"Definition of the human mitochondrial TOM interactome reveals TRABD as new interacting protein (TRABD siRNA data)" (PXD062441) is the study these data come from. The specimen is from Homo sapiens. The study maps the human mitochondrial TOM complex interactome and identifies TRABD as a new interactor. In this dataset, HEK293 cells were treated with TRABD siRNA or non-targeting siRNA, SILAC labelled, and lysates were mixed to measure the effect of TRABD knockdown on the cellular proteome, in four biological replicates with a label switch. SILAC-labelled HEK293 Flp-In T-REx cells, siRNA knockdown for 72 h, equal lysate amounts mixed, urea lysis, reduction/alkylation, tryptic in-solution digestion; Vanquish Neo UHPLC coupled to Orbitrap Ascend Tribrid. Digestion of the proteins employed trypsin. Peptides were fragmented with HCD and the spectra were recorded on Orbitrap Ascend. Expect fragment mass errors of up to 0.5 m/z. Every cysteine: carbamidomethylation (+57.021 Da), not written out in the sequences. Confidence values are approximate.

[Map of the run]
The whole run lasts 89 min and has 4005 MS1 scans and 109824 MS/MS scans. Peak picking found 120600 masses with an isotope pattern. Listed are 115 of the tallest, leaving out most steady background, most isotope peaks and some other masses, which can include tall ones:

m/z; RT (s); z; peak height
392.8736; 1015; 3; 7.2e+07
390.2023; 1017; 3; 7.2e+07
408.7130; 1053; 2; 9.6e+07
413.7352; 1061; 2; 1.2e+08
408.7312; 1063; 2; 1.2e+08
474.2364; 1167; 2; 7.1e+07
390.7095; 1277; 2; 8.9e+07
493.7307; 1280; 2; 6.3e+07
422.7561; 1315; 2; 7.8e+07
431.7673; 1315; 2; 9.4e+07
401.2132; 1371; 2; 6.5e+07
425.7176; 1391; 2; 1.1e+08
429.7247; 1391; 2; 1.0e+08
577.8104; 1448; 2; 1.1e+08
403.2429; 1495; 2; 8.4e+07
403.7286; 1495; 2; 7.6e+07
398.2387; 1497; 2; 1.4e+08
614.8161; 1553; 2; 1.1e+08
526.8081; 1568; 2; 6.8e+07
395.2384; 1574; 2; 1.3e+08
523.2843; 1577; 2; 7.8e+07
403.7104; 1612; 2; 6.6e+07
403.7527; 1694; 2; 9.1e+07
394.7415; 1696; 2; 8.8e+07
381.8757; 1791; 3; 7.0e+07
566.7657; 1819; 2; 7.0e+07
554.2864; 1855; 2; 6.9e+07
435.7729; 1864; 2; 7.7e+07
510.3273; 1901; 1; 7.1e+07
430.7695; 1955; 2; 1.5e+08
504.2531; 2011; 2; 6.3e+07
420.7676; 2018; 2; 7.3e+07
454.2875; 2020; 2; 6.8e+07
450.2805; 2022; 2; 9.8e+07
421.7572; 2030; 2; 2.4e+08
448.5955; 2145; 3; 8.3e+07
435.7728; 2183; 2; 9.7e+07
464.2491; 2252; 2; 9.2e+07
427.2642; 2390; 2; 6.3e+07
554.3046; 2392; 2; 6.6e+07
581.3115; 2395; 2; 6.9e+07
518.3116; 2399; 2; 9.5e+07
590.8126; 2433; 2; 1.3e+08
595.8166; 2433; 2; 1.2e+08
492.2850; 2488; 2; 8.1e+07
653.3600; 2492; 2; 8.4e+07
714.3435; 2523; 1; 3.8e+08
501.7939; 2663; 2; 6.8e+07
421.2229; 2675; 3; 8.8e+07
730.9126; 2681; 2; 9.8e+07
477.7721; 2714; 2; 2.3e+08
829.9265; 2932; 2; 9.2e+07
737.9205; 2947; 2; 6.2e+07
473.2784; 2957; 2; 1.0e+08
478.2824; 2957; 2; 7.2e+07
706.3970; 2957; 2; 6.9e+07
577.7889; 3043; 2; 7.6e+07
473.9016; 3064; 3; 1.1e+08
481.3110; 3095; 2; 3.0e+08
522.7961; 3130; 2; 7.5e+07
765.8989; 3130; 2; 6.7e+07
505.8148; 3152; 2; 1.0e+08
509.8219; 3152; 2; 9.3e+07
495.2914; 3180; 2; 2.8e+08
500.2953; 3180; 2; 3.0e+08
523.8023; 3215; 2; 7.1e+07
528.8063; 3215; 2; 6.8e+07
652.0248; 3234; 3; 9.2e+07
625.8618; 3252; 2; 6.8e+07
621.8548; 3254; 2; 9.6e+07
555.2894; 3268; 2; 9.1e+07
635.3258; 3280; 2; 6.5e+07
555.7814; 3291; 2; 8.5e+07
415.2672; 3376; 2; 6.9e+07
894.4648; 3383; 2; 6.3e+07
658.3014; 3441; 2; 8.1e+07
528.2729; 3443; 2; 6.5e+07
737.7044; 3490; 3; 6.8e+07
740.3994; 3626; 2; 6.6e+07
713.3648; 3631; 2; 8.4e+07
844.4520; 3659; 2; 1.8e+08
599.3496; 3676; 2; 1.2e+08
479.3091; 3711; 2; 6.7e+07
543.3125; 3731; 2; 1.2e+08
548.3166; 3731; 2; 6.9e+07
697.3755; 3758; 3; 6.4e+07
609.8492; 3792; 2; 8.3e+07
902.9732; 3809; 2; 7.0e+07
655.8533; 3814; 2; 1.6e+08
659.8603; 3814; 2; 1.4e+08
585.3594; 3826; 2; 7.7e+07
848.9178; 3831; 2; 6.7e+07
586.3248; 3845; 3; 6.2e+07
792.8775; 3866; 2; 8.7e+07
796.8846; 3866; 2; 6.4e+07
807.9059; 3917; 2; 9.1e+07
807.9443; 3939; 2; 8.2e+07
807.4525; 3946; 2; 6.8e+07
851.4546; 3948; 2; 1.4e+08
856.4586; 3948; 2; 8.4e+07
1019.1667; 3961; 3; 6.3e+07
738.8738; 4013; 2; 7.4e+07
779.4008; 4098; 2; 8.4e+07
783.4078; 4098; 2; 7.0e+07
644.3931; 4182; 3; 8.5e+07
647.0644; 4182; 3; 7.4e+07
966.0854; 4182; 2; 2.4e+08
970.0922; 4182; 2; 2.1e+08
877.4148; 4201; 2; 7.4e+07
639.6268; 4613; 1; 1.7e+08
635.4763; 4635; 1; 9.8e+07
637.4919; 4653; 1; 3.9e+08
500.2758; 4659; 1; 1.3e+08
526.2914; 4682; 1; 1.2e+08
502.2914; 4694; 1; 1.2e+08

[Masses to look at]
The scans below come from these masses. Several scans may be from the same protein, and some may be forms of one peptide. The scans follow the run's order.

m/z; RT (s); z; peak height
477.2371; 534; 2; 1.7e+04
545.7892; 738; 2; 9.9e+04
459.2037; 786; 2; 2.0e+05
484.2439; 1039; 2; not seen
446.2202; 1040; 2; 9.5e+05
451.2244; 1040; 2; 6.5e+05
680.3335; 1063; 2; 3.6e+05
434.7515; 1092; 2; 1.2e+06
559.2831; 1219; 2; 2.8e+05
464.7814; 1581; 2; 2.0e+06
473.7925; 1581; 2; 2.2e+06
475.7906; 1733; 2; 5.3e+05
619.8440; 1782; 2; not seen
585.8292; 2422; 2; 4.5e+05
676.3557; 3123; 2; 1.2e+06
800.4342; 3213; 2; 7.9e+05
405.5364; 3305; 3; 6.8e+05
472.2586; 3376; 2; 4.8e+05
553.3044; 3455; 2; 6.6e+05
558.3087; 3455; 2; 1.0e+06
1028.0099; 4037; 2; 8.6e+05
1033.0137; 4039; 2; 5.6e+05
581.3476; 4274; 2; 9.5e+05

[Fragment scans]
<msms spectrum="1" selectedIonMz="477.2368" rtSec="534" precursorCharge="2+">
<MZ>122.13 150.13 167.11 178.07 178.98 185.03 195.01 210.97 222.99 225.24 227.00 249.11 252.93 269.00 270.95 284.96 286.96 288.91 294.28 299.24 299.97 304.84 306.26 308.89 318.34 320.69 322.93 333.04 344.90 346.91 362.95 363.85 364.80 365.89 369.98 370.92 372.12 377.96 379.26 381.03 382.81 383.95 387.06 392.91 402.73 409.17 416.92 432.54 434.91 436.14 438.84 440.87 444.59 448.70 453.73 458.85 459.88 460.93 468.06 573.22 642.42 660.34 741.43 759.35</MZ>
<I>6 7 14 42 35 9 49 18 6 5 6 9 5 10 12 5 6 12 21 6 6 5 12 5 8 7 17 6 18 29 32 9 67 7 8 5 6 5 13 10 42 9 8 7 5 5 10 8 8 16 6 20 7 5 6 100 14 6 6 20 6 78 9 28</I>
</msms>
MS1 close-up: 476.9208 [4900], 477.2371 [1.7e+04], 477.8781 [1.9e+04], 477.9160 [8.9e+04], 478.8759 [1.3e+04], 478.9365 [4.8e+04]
Call: GHVSHGHGR[Label:13C(6)15N(4)]
Certainty: 0.99
Source protein: Large ribosomal subunit protein uL15 (RPL27A, P46776)
Peak labels:
a2 or y1-H2O 167.11
y1 185.03
b2 195.01
b3 294.28
y3 379.26
b4 381.03
y4 436.14
y8++ 448.70
y5 573.22
y6-H2O 642.42
y6 660.34
y7-H2O or a8 741.43
y7 759.35

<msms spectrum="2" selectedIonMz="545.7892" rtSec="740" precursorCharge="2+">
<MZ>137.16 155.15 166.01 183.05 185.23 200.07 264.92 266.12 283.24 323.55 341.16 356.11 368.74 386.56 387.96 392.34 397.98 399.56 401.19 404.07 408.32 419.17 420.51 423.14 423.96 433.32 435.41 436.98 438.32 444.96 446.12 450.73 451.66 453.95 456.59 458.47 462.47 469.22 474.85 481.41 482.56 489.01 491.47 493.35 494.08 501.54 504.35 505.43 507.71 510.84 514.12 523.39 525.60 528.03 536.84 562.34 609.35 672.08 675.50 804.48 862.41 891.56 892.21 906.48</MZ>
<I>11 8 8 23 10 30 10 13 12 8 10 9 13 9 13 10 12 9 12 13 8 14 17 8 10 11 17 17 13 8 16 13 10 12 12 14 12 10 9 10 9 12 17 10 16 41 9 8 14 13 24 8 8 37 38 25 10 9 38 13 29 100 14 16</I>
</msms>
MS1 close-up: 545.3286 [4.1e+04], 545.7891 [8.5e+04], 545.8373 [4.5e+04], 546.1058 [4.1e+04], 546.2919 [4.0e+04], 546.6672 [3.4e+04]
Call: AQSELAAHQK[Label:13C(6)15N(2)]
Certainty: 0.99
Source protein: Proteasome subunit alpha type-1 (PSMA1, P25786)
Peak labels:
y1-H2O 137.16
y1 155.15
b2-NH3 183.05
b2 200.07
y2 283.24
y3 420.51
y4 491.47
y9-H2O++ 501.54
precursor-H2O++ 536.84
y5 562.34
y6 675.50
y7 804.48
y8 891.56

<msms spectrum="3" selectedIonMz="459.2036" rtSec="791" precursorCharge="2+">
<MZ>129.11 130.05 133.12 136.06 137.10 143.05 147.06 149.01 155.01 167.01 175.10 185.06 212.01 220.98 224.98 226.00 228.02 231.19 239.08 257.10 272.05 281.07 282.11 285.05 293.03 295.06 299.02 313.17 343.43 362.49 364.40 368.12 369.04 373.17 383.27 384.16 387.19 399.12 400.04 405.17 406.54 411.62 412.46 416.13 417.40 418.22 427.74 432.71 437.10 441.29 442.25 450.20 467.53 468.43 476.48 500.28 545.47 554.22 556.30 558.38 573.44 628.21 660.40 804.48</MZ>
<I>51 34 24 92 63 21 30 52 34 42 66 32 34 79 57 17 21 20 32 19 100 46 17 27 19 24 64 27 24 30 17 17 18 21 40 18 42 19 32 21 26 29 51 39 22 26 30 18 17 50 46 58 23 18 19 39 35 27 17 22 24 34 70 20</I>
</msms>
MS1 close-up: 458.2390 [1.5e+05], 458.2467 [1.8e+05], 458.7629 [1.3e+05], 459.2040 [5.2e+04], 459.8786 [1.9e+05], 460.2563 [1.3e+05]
Call: QECLDSR[Label:13C(6)15N(4)]
Certainty: 0.99
Source protein: Proteasome subunit alpha type-1 (PSMA1, P25786)
Peak labels:
y1 185.06
y2 272.05
y3 387.19
b3-H2O 400.04
b3 418.22
precursor-H2O++ 450.20
y4 500.28
y5 660.40

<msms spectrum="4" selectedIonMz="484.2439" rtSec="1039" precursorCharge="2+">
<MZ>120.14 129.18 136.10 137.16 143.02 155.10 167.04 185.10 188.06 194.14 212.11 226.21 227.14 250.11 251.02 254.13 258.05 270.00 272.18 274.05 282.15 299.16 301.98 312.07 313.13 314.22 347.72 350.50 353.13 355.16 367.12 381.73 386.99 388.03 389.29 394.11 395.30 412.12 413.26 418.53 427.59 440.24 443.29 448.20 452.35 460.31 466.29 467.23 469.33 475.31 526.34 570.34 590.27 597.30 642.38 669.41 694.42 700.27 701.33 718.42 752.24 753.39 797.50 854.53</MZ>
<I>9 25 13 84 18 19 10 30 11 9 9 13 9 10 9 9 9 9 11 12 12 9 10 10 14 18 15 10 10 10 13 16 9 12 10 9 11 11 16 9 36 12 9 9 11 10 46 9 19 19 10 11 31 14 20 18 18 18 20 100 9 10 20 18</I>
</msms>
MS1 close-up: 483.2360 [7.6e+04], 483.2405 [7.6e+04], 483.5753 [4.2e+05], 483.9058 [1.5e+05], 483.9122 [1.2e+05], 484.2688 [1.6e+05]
Call: TGDPANLNR[Label:13C(6)15N(4)]
Certainty: 0.90
Source protein: Roquin-2 (RC3H2, Q9HBD1) (or a close relative)
Peak labels:
y1-H2O 167.04
y1 185.10
b3 274.05
y2-NH3 282.15
y2 299.16
b4-H2O 353.13
y3 412.12
precursor-H2O++ 475.31
y4 526.34
y5 597.30
b7 669.41
y6 694.42

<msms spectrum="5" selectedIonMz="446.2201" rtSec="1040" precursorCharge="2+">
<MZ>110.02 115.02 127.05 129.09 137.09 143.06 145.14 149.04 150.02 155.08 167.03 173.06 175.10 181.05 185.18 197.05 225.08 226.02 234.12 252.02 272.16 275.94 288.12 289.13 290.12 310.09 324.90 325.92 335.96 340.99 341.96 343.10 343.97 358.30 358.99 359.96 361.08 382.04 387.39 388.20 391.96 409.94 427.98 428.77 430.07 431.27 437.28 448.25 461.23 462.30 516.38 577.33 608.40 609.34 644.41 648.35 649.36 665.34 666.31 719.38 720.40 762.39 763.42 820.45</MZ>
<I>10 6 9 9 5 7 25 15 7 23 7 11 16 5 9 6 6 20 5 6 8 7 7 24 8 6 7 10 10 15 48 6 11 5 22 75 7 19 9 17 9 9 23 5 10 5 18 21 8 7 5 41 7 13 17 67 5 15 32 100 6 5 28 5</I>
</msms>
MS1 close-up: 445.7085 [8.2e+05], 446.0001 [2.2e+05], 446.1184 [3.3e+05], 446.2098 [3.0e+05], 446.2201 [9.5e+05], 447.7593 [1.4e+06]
Call: ATAAECLR
Certainty: 0.99
Source protein: SRSF protein kinase 1 (SRPK1, Q96SB4)
Peak labels:
a2 145.14
b2-H2O 155.08
b2 173.06
y1 175.10
y2 288.12
y4++ 289.13
y6++ 359.96
precursor-H2O++ 437.28
y3 448.25
y4 577.33
y5 648.35
y5 13C 649.36
y6 719.38
y6 13C 720.40
y7 820.45

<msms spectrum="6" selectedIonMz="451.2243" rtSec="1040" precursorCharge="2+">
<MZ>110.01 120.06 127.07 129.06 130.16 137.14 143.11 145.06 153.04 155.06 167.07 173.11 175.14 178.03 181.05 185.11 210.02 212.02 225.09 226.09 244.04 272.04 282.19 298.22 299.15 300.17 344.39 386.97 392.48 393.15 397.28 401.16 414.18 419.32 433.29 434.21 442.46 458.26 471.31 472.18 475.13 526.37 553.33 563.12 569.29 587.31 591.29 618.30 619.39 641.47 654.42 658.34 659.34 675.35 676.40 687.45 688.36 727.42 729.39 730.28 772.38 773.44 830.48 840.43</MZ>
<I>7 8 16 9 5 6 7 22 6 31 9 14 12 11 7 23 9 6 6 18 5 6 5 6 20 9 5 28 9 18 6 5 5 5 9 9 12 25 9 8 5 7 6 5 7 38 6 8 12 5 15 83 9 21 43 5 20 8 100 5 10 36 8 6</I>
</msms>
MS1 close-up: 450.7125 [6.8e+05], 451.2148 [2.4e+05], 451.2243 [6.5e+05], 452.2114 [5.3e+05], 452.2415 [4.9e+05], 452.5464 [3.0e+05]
Compared with scan 5, this peptide measures about 10.01 Da heavier. Recurring here: scan 5's b2. Moved by the same mass: scan 5's y1 to 185.11, y2 to 298.22, y3 to 458.26, y4 to 587.31, y5 to 658.34.
Call: ATAAECLR[Label:13C(6)15N(4)]
Certainty: 0.99
Source protein: SRSF protein kinase 1 (SRPK1, Q96SB4)
Peak labels:
a2 145.06
b2-H2O 155.06
y1-H2O 167.07
b2 173.11
y1 185.11
b3-H2O 226.09
b3 244.04
y2 298.22
precursor-H2O++ 442.46
y3 458.26
y4-H2O 569.29
y4 587.31
y5 658.34
y5 13C 659.34
y6 729.39
y6 13C 730.28
y7 830.48

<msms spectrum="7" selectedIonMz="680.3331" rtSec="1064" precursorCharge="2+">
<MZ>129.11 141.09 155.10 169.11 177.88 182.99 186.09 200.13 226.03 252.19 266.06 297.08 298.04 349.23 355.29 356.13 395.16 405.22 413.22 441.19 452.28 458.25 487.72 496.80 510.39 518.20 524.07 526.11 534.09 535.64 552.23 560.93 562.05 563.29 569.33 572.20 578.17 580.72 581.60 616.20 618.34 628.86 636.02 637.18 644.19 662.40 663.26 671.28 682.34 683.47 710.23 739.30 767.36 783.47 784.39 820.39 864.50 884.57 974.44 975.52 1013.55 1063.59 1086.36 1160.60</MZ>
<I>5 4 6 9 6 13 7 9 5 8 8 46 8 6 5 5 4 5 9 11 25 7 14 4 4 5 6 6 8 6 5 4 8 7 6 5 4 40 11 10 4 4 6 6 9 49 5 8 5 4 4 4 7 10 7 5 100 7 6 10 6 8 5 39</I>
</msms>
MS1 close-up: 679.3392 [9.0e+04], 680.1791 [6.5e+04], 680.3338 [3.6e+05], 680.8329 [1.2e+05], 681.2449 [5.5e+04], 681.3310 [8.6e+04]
Call: AQPAQPADEPAEK[Label:13C(6)15N(2)]
Certainty: 0.99
Source protein: Proteasome subunit alpha type-1 (PSMA1, P25786)
Peak labels:
y1 155.10
b2-NH3 182.99
b2 200.13
b3 297.08
y3 355.29
y4 452.28
y9-H2O++ 487.72
y9++ 496.80
y11++ 580.72
y7 767.36
y8 864.50
y9-H2O 974.44
y9-NH3 975.52
y10 1063.59
y11 1160.60

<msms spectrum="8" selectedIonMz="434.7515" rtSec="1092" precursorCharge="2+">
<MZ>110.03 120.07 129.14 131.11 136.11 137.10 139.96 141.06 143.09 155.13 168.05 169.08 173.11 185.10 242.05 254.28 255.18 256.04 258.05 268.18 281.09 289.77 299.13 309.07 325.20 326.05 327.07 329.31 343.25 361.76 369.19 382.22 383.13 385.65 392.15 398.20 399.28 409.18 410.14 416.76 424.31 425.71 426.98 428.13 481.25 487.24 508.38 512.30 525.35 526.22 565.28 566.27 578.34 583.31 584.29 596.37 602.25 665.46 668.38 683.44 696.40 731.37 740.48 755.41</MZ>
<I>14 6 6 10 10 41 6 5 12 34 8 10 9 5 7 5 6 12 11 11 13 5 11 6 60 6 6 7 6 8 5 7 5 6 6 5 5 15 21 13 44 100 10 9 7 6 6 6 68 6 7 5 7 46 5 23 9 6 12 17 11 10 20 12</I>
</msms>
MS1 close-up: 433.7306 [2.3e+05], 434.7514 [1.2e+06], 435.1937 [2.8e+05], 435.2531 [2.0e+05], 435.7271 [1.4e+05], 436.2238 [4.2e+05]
Call: QGSATVGLK[Label:13C(6)15N(2)]
Certainty: 0.99
Source protein: Proteasome subunit alpha type-1 (PSMA1, P25786)
Peak labels:
y1-H2O 137.10
y1 155.13
b2-H2O 168.05
b2-NH3 169.08
b3-H2O 255.18
b3-NH3 256.04
y2 268.18
y3 325.20
b4-NH3 327.07
y4 424.31
precursor-H2O++ 425.71
y5-NH3 508.38
y5 525.35
y6-H2O 578.34
b7-H2O 583.31
y6 596.37
y7-H2O 665.46
y7 683.44
b8-H2O 696.40
y8 740.48

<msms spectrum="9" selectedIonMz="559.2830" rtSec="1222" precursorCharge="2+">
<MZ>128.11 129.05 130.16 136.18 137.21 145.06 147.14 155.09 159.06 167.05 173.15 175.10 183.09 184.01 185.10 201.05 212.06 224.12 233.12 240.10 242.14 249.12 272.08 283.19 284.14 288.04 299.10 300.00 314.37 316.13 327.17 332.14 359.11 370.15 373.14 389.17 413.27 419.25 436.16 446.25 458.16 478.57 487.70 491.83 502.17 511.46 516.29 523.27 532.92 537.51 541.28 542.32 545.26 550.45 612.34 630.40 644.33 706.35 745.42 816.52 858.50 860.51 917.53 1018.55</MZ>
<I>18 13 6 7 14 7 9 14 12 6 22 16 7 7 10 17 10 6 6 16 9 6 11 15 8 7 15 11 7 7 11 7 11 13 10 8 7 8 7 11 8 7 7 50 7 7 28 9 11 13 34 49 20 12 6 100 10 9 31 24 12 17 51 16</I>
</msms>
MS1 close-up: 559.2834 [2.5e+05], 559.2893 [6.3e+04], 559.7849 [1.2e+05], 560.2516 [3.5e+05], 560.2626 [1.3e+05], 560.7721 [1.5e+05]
Call: VTTADPYASGK[Label:13C(6)15N(2)]
Certainty: 0.99
Source protein: Large ribosomal subunit protein bL19m (MRPL19, P49406)
Peak labels:
imm(Y) 136.18
y1-H2O 137.21
y1 155.09
a2 173.15
b2-H2O 183.09
b2 201.05
y2 212.06
y3 299.10
y4 370.15
b4 373.14
y5-NH3 516.29
precursor-H2O++ 550.45
y6-H2O 612.34
y6 630.40
y7 745.42
y8 816.52
y9 917.53
y10 1018.55

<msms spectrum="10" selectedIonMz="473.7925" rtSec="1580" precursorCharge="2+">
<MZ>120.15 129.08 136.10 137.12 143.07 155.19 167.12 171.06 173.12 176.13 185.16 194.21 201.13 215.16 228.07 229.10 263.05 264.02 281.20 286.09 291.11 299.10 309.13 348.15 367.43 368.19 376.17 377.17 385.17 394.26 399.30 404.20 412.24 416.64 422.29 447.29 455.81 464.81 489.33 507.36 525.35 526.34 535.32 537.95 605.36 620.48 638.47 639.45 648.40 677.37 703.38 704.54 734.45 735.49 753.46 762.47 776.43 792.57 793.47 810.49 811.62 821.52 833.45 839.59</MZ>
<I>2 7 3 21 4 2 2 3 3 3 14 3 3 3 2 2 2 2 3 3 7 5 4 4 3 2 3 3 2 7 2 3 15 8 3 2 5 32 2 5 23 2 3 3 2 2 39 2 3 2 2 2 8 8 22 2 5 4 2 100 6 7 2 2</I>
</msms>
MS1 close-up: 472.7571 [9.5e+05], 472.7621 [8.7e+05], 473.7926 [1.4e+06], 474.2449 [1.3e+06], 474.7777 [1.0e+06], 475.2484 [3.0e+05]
Call: K[Label:13C(6)15N(2)]GDLLLNR[Label:13C(6)15N(4)]
Certainty: 0.99
Source protein: 26S proteasome non-ATPase regulatory subunit 6 (PSMD6, Q15008)
Peak labels:
y1-H2O 167.12
b2-H2O 176.13
y1 185.16
b2 194.21
b3-H2O 291.11
y2 299.10
b3 309.13
b4-H2O 404.20
y3 412.24
b4 422.29
precursor-H2O++ 464.81
y4 525.35
y4 13C 526.34
b5 535.32
y5 638.47
y5 13C 639.45
b6 648.40
a7 734.45
y6-H2O 735.49
y6 753.46
b7 762.47
y7-H2O 792.57
y7 810.49
y7 13C 811.62

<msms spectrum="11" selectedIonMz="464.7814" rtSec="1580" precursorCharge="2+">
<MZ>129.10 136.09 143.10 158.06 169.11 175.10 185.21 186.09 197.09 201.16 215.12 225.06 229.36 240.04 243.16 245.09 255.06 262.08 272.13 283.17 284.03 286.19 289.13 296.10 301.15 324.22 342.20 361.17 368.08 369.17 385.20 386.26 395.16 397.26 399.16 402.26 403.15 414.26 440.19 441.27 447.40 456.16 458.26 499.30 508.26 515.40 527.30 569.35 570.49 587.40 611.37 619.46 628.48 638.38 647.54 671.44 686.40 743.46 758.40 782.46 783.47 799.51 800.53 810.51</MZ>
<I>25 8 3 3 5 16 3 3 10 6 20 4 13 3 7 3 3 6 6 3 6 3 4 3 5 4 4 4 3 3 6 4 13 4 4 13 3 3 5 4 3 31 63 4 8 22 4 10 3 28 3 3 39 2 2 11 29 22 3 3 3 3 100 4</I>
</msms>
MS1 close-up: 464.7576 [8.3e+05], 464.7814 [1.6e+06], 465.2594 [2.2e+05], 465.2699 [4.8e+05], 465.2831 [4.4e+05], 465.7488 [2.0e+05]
Call: KGDLLLNR
Certainty: 0.99
Source protein: 26S proteasome non-ATPase regulatory subunit 6 (PSMD6, Q15008)
Peak labels:
b2-NH3 169.11
y1 175.10
b2 186.09
y2-NH3 272.13
b3-H2O 283.17
y2 289.13
b3 301.15
b4-NH3 397.26
y3 402.26
y3 13C 403.15
b4 414.26
precursor-H2O++ 456.16
y4 515.40
b5 527.30
y5 628.48
y6 743.46
y7-H2O 782.46
y7-NH3 783.47
y7 800.53

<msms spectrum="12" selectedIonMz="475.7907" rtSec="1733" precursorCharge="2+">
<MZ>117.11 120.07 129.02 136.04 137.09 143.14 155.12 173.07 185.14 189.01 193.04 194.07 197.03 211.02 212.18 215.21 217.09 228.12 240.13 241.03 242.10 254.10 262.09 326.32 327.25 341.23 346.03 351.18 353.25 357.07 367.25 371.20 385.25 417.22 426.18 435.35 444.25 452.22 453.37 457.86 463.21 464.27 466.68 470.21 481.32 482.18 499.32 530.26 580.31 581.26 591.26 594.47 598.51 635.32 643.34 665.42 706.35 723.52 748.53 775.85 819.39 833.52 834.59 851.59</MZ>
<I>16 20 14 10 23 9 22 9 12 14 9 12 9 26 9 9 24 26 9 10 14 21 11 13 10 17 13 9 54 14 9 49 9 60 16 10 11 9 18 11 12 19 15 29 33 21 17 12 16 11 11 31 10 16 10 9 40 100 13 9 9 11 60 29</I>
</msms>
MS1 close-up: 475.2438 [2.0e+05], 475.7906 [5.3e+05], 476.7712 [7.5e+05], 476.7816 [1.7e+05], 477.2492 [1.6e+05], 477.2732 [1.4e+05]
Call: VQEIQVVK[Label:13C(6)15N(2)]
Certainty: 0.99
Source protein: Large ribosomal subunit protein bL19m (MRPL19, P49406)
Peak labels:
y1-H2O 137.09
y1 155.12
b2-NH3 211.02
b2 228.12
y2 254.10
y3 353.25
b3 357.07
y7-H2O++ 417.22
b4-H2O 452.22
y4-NH3 464.27
precursor-H2O++ 466.68
b4 470.21
y4 481.32
b5-H2O 580.31
y5 594.47
y6 723.52
y7-H2O 833.52
y7 851.59

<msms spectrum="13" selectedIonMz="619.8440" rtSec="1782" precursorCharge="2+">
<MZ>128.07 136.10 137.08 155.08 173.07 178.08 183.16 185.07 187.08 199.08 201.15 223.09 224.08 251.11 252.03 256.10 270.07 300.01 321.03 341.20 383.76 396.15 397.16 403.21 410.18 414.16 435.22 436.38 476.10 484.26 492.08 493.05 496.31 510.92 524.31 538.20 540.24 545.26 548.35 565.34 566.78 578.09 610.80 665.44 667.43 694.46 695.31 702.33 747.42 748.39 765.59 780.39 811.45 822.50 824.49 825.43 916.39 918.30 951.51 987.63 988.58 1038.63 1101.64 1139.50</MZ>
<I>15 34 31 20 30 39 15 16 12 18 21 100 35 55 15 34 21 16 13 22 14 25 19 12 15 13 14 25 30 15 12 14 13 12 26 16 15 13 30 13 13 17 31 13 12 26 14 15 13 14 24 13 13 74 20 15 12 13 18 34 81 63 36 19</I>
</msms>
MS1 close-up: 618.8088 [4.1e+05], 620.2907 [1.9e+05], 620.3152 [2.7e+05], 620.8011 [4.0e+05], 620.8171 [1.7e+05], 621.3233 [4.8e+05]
Call: VTSEGAGLQLQK[Label:13C(6)15N(2)]
Certainty: 0.99
Source protein: Lysosomal alpha-glucosidase (GAA, P10253)
Peak labels:
y1 155.08
a2 173.07
b2-H2O 183.16
b2 201.15
b3-H2O 270.07
y3 396.15
y4 524.31
b6 545.26
precursor-H2O++ 610.80
y6 694.46
y6 13C 695.31
y7 765.59
y8 822.50
y9 951.51
y10 1038.63
y11 1139.50

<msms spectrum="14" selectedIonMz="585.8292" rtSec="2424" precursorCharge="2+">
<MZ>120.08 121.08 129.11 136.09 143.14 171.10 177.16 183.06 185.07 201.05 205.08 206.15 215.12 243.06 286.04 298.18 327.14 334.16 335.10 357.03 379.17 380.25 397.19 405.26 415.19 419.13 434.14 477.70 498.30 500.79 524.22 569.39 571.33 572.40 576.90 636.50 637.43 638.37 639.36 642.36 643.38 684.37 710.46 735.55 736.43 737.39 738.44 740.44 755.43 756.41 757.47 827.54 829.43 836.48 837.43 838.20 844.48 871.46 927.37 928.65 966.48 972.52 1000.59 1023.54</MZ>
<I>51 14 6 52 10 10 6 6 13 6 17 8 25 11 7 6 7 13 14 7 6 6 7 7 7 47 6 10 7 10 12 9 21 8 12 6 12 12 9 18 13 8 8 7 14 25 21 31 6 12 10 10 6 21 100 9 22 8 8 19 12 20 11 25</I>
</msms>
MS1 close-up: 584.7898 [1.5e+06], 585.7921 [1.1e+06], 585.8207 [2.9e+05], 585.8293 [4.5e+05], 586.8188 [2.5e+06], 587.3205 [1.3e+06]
Call: VVQSMTQLVR[Label:13C(6)15N(4)]
Certainty: 0.65
Source protein: (E3-independent) E2 ubiquitin-conjugating enzyme (UBE2O, Q9C0C9), if the peptide is right
Peak labels:
a2 171.10
y1 185.07
b3 327.14
y3-NH3 380.25
precursor-H2O++ 576.90
y6-NH3 740.44
b7-H2O 756.41
y7 844.48
y8 972.52

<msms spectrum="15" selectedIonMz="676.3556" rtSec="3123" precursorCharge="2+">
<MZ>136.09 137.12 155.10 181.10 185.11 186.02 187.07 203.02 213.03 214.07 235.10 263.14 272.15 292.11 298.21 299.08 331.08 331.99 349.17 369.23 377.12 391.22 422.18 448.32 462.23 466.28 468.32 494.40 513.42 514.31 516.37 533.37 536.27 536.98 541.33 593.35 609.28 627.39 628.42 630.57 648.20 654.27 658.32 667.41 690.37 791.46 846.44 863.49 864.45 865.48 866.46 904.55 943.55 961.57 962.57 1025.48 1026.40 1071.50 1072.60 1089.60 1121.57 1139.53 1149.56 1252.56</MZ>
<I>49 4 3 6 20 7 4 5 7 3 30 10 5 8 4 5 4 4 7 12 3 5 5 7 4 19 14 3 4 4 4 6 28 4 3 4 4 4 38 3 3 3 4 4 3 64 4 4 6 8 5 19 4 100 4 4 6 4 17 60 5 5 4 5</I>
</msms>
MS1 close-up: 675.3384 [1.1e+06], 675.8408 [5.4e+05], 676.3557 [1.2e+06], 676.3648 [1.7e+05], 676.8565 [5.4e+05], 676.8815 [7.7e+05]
Call: VYQGLYCVAIR[Label:13C(6)15N(4)]
Certainty: 0.99
Source protein: 26S proteasome non-ATPase regulatory subunit 6 (PSMD6, Q15008)
Peak labels:
imm(Y) 136.09
y1 185.11
a2 235.10
b2 263.14
y2 298.21
y3 369.23
b3 391.22
b4 448.32
y4 468.32
a5 533.37
y5 628.42
precursor-H2O++ 667.41
y6 791.46
y7 904.55
y8-H2O 943.55
y8 961.57
y8 13C 962.57
y9-NH3 1072.60
y9 1089.60
b10-H2O 1149.56

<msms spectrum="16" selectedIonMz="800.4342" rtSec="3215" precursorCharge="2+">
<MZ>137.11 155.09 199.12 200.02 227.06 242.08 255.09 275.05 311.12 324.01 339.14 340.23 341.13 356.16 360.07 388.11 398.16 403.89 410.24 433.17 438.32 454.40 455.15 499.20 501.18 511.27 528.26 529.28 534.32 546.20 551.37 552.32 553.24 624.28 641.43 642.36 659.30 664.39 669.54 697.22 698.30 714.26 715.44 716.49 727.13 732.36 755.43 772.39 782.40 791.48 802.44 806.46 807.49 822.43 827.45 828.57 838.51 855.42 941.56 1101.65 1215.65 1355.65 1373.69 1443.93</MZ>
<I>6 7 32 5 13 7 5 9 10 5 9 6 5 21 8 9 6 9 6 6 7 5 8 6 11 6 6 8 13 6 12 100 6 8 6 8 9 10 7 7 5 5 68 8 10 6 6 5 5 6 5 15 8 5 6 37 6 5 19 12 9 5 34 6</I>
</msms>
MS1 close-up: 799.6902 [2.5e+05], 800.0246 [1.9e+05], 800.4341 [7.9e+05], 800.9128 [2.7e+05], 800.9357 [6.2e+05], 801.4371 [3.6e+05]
Call: LIGTNCIIYPVNSK[Label:13C(6)15N(2)]
Certainty: 0.99
Source protein: (E3-independent) E2 ubiquitin-conjugating enzyme (UBE2O, Q9C0C9)
Peak labels:
y1-H2O 137.11
y1 155.09
a2 199.12
b2 227.06
y2 242.08
y3-NH3 339.14
y3 356.16
y4-NH3 438.32
y4 455.15
b5 499.20
y5-H2O 534.32
y9++ 551.37
y5 552.32
y5 13C 553.24
b6-H2O 641.43
b6-NH3 642.36
b6 659.30
y6 715.44
y6 13C 716.49
b7-NH3 755.43
b7 772.39
precursor-H2O++ 791.48
y7 828.57
y8 941.56
y9 1101.65
y10 1215.65
y12-H2O 1355.65
y12 1373.69

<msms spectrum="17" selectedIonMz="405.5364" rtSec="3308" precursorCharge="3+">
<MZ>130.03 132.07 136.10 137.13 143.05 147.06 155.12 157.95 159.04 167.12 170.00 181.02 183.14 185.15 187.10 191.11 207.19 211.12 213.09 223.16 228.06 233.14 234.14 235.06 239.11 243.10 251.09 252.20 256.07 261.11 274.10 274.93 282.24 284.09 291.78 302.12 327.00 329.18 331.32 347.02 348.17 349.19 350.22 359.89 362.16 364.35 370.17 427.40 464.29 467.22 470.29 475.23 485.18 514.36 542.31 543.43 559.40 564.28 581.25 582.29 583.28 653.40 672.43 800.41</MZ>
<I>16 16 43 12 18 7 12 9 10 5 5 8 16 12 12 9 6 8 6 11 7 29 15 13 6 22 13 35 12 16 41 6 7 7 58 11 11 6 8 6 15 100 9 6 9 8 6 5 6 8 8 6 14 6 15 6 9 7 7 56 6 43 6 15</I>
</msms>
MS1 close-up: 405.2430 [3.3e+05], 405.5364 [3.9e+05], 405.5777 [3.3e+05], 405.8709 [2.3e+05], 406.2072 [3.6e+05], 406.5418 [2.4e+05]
Call: DWLFAPHYR[Label:13C(6)15N(4)]
Certainty: 0.99
Source protein: 26S proteasome non-ATPase regulatory subunit 6 (PSMD6, Q15008)
Peak labels:
imm(Y) 136.10
imm(W) 159.04
y1-H2O 167.12
y1 185.15
y3++ 243.10
a2 274.10
b2-H2O 284.09
y4++ 291.78
b2 302.12
y2 348.17
y3-H2O 467.22
y3 485.18
y4 582.29
y4 13C 583.28
y5 653.40
y6 800.41

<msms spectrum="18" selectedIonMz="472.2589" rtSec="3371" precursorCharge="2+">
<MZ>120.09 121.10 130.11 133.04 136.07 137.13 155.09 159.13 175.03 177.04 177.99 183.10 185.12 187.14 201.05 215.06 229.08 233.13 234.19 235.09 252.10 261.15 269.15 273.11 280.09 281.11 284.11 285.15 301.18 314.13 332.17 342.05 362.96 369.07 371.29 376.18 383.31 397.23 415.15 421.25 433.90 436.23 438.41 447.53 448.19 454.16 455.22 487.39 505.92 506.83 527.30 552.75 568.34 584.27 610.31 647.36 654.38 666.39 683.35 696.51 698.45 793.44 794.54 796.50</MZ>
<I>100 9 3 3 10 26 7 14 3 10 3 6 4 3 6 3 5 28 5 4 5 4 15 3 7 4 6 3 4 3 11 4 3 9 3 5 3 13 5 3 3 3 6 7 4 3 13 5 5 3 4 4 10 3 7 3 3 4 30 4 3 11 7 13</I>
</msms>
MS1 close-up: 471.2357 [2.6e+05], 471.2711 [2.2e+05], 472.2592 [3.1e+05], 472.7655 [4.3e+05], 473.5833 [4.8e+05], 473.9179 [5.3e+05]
Call: FLDLWNK[Label:13C(6)15N(2)]
Certainty: 0.99
Source protein: DCN1-like protein 1 (DCUN1D1, Q96GG9)
Peak labels:
y1-H2O 137.13
y1 155.09
imm(W) 159.13
a2 233.13
y2-NH3 252.10
b2 261.15
y2 269.15
b3 376.18
y3 455.22
y4 568.34
a5 647.36
y5 683.35
y6 796.50

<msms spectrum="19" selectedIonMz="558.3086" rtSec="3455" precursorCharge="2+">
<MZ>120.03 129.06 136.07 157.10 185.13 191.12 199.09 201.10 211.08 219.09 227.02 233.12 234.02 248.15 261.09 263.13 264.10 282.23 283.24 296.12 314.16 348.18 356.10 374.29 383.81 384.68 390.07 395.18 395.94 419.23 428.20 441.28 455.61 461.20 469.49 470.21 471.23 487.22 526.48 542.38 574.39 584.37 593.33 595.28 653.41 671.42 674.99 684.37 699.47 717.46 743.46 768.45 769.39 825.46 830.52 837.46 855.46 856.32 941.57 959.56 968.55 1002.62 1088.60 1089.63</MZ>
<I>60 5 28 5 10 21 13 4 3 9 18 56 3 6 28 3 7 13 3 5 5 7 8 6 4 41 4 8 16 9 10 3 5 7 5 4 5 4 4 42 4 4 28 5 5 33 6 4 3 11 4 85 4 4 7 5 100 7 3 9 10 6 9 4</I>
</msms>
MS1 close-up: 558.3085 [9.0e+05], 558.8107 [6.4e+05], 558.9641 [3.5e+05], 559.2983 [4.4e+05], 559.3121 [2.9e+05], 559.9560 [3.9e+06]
Call: FLSPEFIPR[Label:13C(6)15N(4)]
Certainty: 0.99
Source protein: Large ribosomal subunit protein bL19m (MRPL19, P49406)
Peak labels:
y1 185.13
a2 233.12
b2 261.09
y2-H2O 264.10
y2 282.23
b3 348.18
y6++ 384.68
y3 395.18
y7-H2O++ 419.23
y7++ or b4-NH3 428.20
y4 542.38
b5 574.39
y5-H2O 653.41
y5 671.42
y6 768.45
y6 13C 769.39
y7-H2O 837.46
y7 855.46
y7 13C 856.32
y8 968.55

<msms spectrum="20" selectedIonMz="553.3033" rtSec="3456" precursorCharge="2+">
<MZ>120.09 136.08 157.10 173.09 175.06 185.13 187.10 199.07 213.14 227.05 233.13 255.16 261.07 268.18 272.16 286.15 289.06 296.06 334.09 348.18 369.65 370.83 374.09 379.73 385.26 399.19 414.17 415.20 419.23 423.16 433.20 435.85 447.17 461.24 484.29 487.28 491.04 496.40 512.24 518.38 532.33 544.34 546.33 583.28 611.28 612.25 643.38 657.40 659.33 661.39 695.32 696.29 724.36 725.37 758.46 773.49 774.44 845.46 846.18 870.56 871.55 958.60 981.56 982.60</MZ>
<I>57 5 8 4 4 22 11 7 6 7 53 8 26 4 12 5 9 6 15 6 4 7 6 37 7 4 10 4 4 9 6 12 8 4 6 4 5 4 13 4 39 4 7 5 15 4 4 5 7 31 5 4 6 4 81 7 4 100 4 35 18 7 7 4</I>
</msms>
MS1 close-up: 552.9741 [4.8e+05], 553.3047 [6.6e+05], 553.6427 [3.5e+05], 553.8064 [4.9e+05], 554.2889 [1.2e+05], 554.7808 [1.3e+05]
Relative to scan 19, the neutral mass is about 10.01 Da lighter. Shared peaks include scan 19's b2 and b3. Shifted by that mass: scan 19's y1 to 175.06, y2 to 272.16, y3 to 385.26, y4 to 532.33, y5 to 661.39.
Call: FLSPEFIPR
Certainty: 0.99
Source protein: Large ribosomal subunit protein bL19m (MRPL19, P49406)
Peak labels:
y1-H2O 157.10
y1 175.06
a2 233.13
y2-NH3 255.16
b2 261.07
y2 272.16
b3 348.18
y6++ 379.73
y3 385.26
y7-H2O++ 414.17
y7++ 423.16
y4 532.33
precursor-H2O++ 544.34
a5 546.33
y5-H2O 643.38
y5 661.39
y6 758.46
y7 845.46
y8 958.60

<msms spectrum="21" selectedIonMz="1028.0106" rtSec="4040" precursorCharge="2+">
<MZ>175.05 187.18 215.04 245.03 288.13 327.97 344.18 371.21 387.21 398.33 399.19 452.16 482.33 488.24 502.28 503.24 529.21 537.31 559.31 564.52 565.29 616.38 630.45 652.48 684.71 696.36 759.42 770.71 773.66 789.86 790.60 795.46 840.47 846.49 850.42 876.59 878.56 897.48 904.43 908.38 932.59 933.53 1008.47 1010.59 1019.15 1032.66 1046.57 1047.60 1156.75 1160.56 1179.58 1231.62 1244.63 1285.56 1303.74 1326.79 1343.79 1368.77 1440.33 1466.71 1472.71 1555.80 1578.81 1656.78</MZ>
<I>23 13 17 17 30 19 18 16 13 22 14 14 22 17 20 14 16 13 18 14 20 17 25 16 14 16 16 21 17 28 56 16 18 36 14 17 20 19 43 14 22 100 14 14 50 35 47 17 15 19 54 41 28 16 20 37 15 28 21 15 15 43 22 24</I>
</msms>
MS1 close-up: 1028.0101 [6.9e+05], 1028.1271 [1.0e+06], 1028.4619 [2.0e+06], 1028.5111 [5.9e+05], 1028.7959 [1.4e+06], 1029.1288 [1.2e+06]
Call: LDVATDNFFQNPELYIR
Certainty: 0.99
Source protein: DCN1-like protein 1 (DCUN1D1, Q96GG9)
Peak labels:
y1 175.05
y2 288.13
b3 327.97
a4 371.21
b5-H2O 482.33
y4 564.52
y6 790.60
b8 876.59
y7 904.43
precursor-H2O++ 1019.15
y8 1032.66
y9 1179.58
y10 1326.79
y12 1555.80
y13 1656.78

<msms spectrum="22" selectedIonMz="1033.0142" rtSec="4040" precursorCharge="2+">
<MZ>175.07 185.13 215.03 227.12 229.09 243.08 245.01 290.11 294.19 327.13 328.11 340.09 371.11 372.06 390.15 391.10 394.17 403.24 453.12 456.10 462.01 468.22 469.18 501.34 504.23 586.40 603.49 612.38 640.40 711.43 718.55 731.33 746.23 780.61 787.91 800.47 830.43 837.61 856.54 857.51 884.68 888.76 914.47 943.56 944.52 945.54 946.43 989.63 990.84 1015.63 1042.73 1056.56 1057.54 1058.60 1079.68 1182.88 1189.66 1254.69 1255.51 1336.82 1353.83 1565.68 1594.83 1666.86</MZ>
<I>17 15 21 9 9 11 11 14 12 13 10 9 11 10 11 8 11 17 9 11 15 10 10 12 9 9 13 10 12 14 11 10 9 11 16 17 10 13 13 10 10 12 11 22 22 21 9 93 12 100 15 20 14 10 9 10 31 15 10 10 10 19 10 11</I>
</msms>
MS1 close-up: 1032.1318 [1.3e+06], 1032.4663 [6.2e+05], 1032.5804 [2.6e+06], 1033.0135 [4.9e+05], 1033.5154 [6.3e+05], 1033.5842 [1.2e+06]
Relative to scan 21, the neutral mass is about 10.01 Da heavier. Shifted by that mass: that scan's y1 to 185.13, y6 to 800.47, y7 to 914.47, y9 to 1189.66, y10 to 1336.82.
Call: LDVATDNFFQNPELYIR[Label:13C(6)15N(4)]
Certainty: 0.90
Source protein: DCN1-like protein 1 (DCUN1D1, Q96GG9)
Peak labels:
y1 185.13
b2 229.09
b7-H2O 711.43
y6 800.47
y7 914.47
y9 1189.66
y10 1336.82
y12 1565.68
y13 1666.86

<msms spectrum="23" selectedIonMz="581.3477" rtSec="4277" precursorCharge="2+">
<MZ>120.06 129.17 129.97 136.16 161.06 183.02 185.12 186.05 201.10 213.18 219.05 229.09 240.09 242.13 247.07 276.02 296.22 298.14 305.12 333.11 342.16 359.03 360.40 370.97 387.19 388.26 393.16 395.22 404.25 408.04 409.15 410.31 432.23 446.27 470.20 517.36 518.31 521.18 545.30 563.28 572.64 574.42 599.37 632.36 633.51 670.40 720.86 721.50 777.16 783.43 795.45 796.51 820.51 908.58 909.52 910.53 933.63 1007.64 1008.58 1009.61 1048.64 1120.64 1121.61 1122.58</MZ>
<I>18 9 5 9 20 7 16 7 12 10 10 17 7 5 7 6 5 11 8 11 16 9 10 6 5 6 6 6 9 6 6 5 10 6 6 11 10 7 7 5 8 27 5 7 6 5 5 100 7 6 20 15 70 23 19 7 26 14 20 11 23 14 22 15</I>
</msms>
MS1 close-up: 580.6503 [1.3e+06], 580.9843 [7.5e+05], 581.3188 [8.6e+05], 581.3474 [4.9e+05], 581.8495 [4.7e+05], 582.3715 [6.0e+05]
Call: LDIVFYLLR[Label:13C(6)15N(4)]
Certainty: 0.99
Source protein: 26S proteasome non-ATPase regulatory subunit 6 (PSMD6, Q15008)
Peak labels:
imm(F) 120.06
imm(Y) 136.16
y1 185.12
a2 201.10
b2 229.09
y2 298.14
b3 342.16
precursor-H2O++ 572.64
y4 574.42
y5 721.50
y6 820.51
y7 933.63
y8 1048.64

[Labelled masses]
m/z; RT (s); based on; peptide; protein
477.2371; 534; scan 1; GHVSHGHGR[Label:13C(6)15N(4)]; RPL27A
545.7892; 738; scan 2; AQSELAAHQK[Label:13C(6)15N(2)]; PSMA1
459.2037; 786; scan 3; QECLDSR[Label:13C(6)15N(4)]; PSMA1
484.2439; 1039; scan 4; TGDPANLNR[Label:13C(6)15N(4)]; RC3H2 (or a close relative)
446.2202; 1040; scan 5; ATAAECLR; SRPK1
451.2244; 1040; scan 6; ATAAECLR[Label:13C(6)15N(4)]; SRPK1
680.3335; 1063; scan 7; AQPAQPADEPAEK[Label:13C(6)15N(2)]; PSMA1
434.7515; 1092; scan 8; QGSATVGLK[Label:13C(6)15N(2)]; PSMA1
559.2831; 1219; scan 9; VTTADPYASGK[Label:13C(6)15N(2)]; MRPL19
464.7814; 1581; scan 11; KGDLLLNR; PSMD6
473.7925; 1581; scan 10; K[Label:13C(6)15N(2)]GDLLLNR[Label:13C(6)15N(4)]; PSMD6
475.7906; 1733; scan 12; VQEIQVVK[Label:13C(6)15N(2)]; MRPL19
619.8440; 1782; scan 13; VTSEGAGLQLQK[Label:13C(6)15N(2)]; GAA
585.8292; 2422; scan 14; VVQSMTQLVR[Label:13C(6)15N(4)] (uncertain); UBE2O, if the peptide is right
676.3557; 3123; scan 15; VYQGLYCVAIR[Label:13C(6)15N(4)]; PSMD6
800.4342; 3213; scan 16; LIGTNCIIYPVNSK[Label:13C(6)15N(2)]; UBE2O
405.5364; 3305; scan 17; DWLFAPHYR[Label:13C(6)15N(4)]; PSMD6
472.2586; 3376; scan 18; FLDLWNK[Label:13C(6)15N(2)]; DCUN1D1
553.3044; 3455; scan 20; FLSPEFIPR; MRPL19
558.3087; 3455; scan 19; FLSPEFIPR[Label:13C(6)15N(4)]; MRPL19
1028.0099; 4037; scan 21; LDVATDNFFQNPELYIR; DCUN1D1
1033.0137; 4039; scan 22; LDVATDNFFQNPELYIR[Label:13C(6)15N(4)]; DCUN1D1
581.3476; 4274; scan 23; LDIVFYLLR[Label:13C(6)15N(4)]; PSMD6

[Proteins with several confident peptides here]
- Scans 2, 3, 7 and 8: 4 peptides of Proteasome subunit alpha type-1 (PSMA1, P25786). These scans cover residues 31-39, 52-61, 90-96 and 244-256 of its 263 residues.
- Scans 9, 12, 19 and 20: 3 peptides of Large ribosomal subunit protein bL19m (MRPL19, P49406). These scans cover residues 75-83, 119-129 and 171-178 of its 292 residues.
- Scans 10, 11, 15, 17 and 23: 4 peptides of 26S proteasome non-ATPase regulatory subunit 6 (PSMD6, Q15008). These scans cover residues 138-146, 182-192, 285-293 and 372-379 of its 389 residues.
- Scans 18, 21 and 22: 2 peptides of DCN1-like protein 1 (DCUN1D1, Q96GG9). These scans cover residues 37-53 and 192-198 of its 259 residues.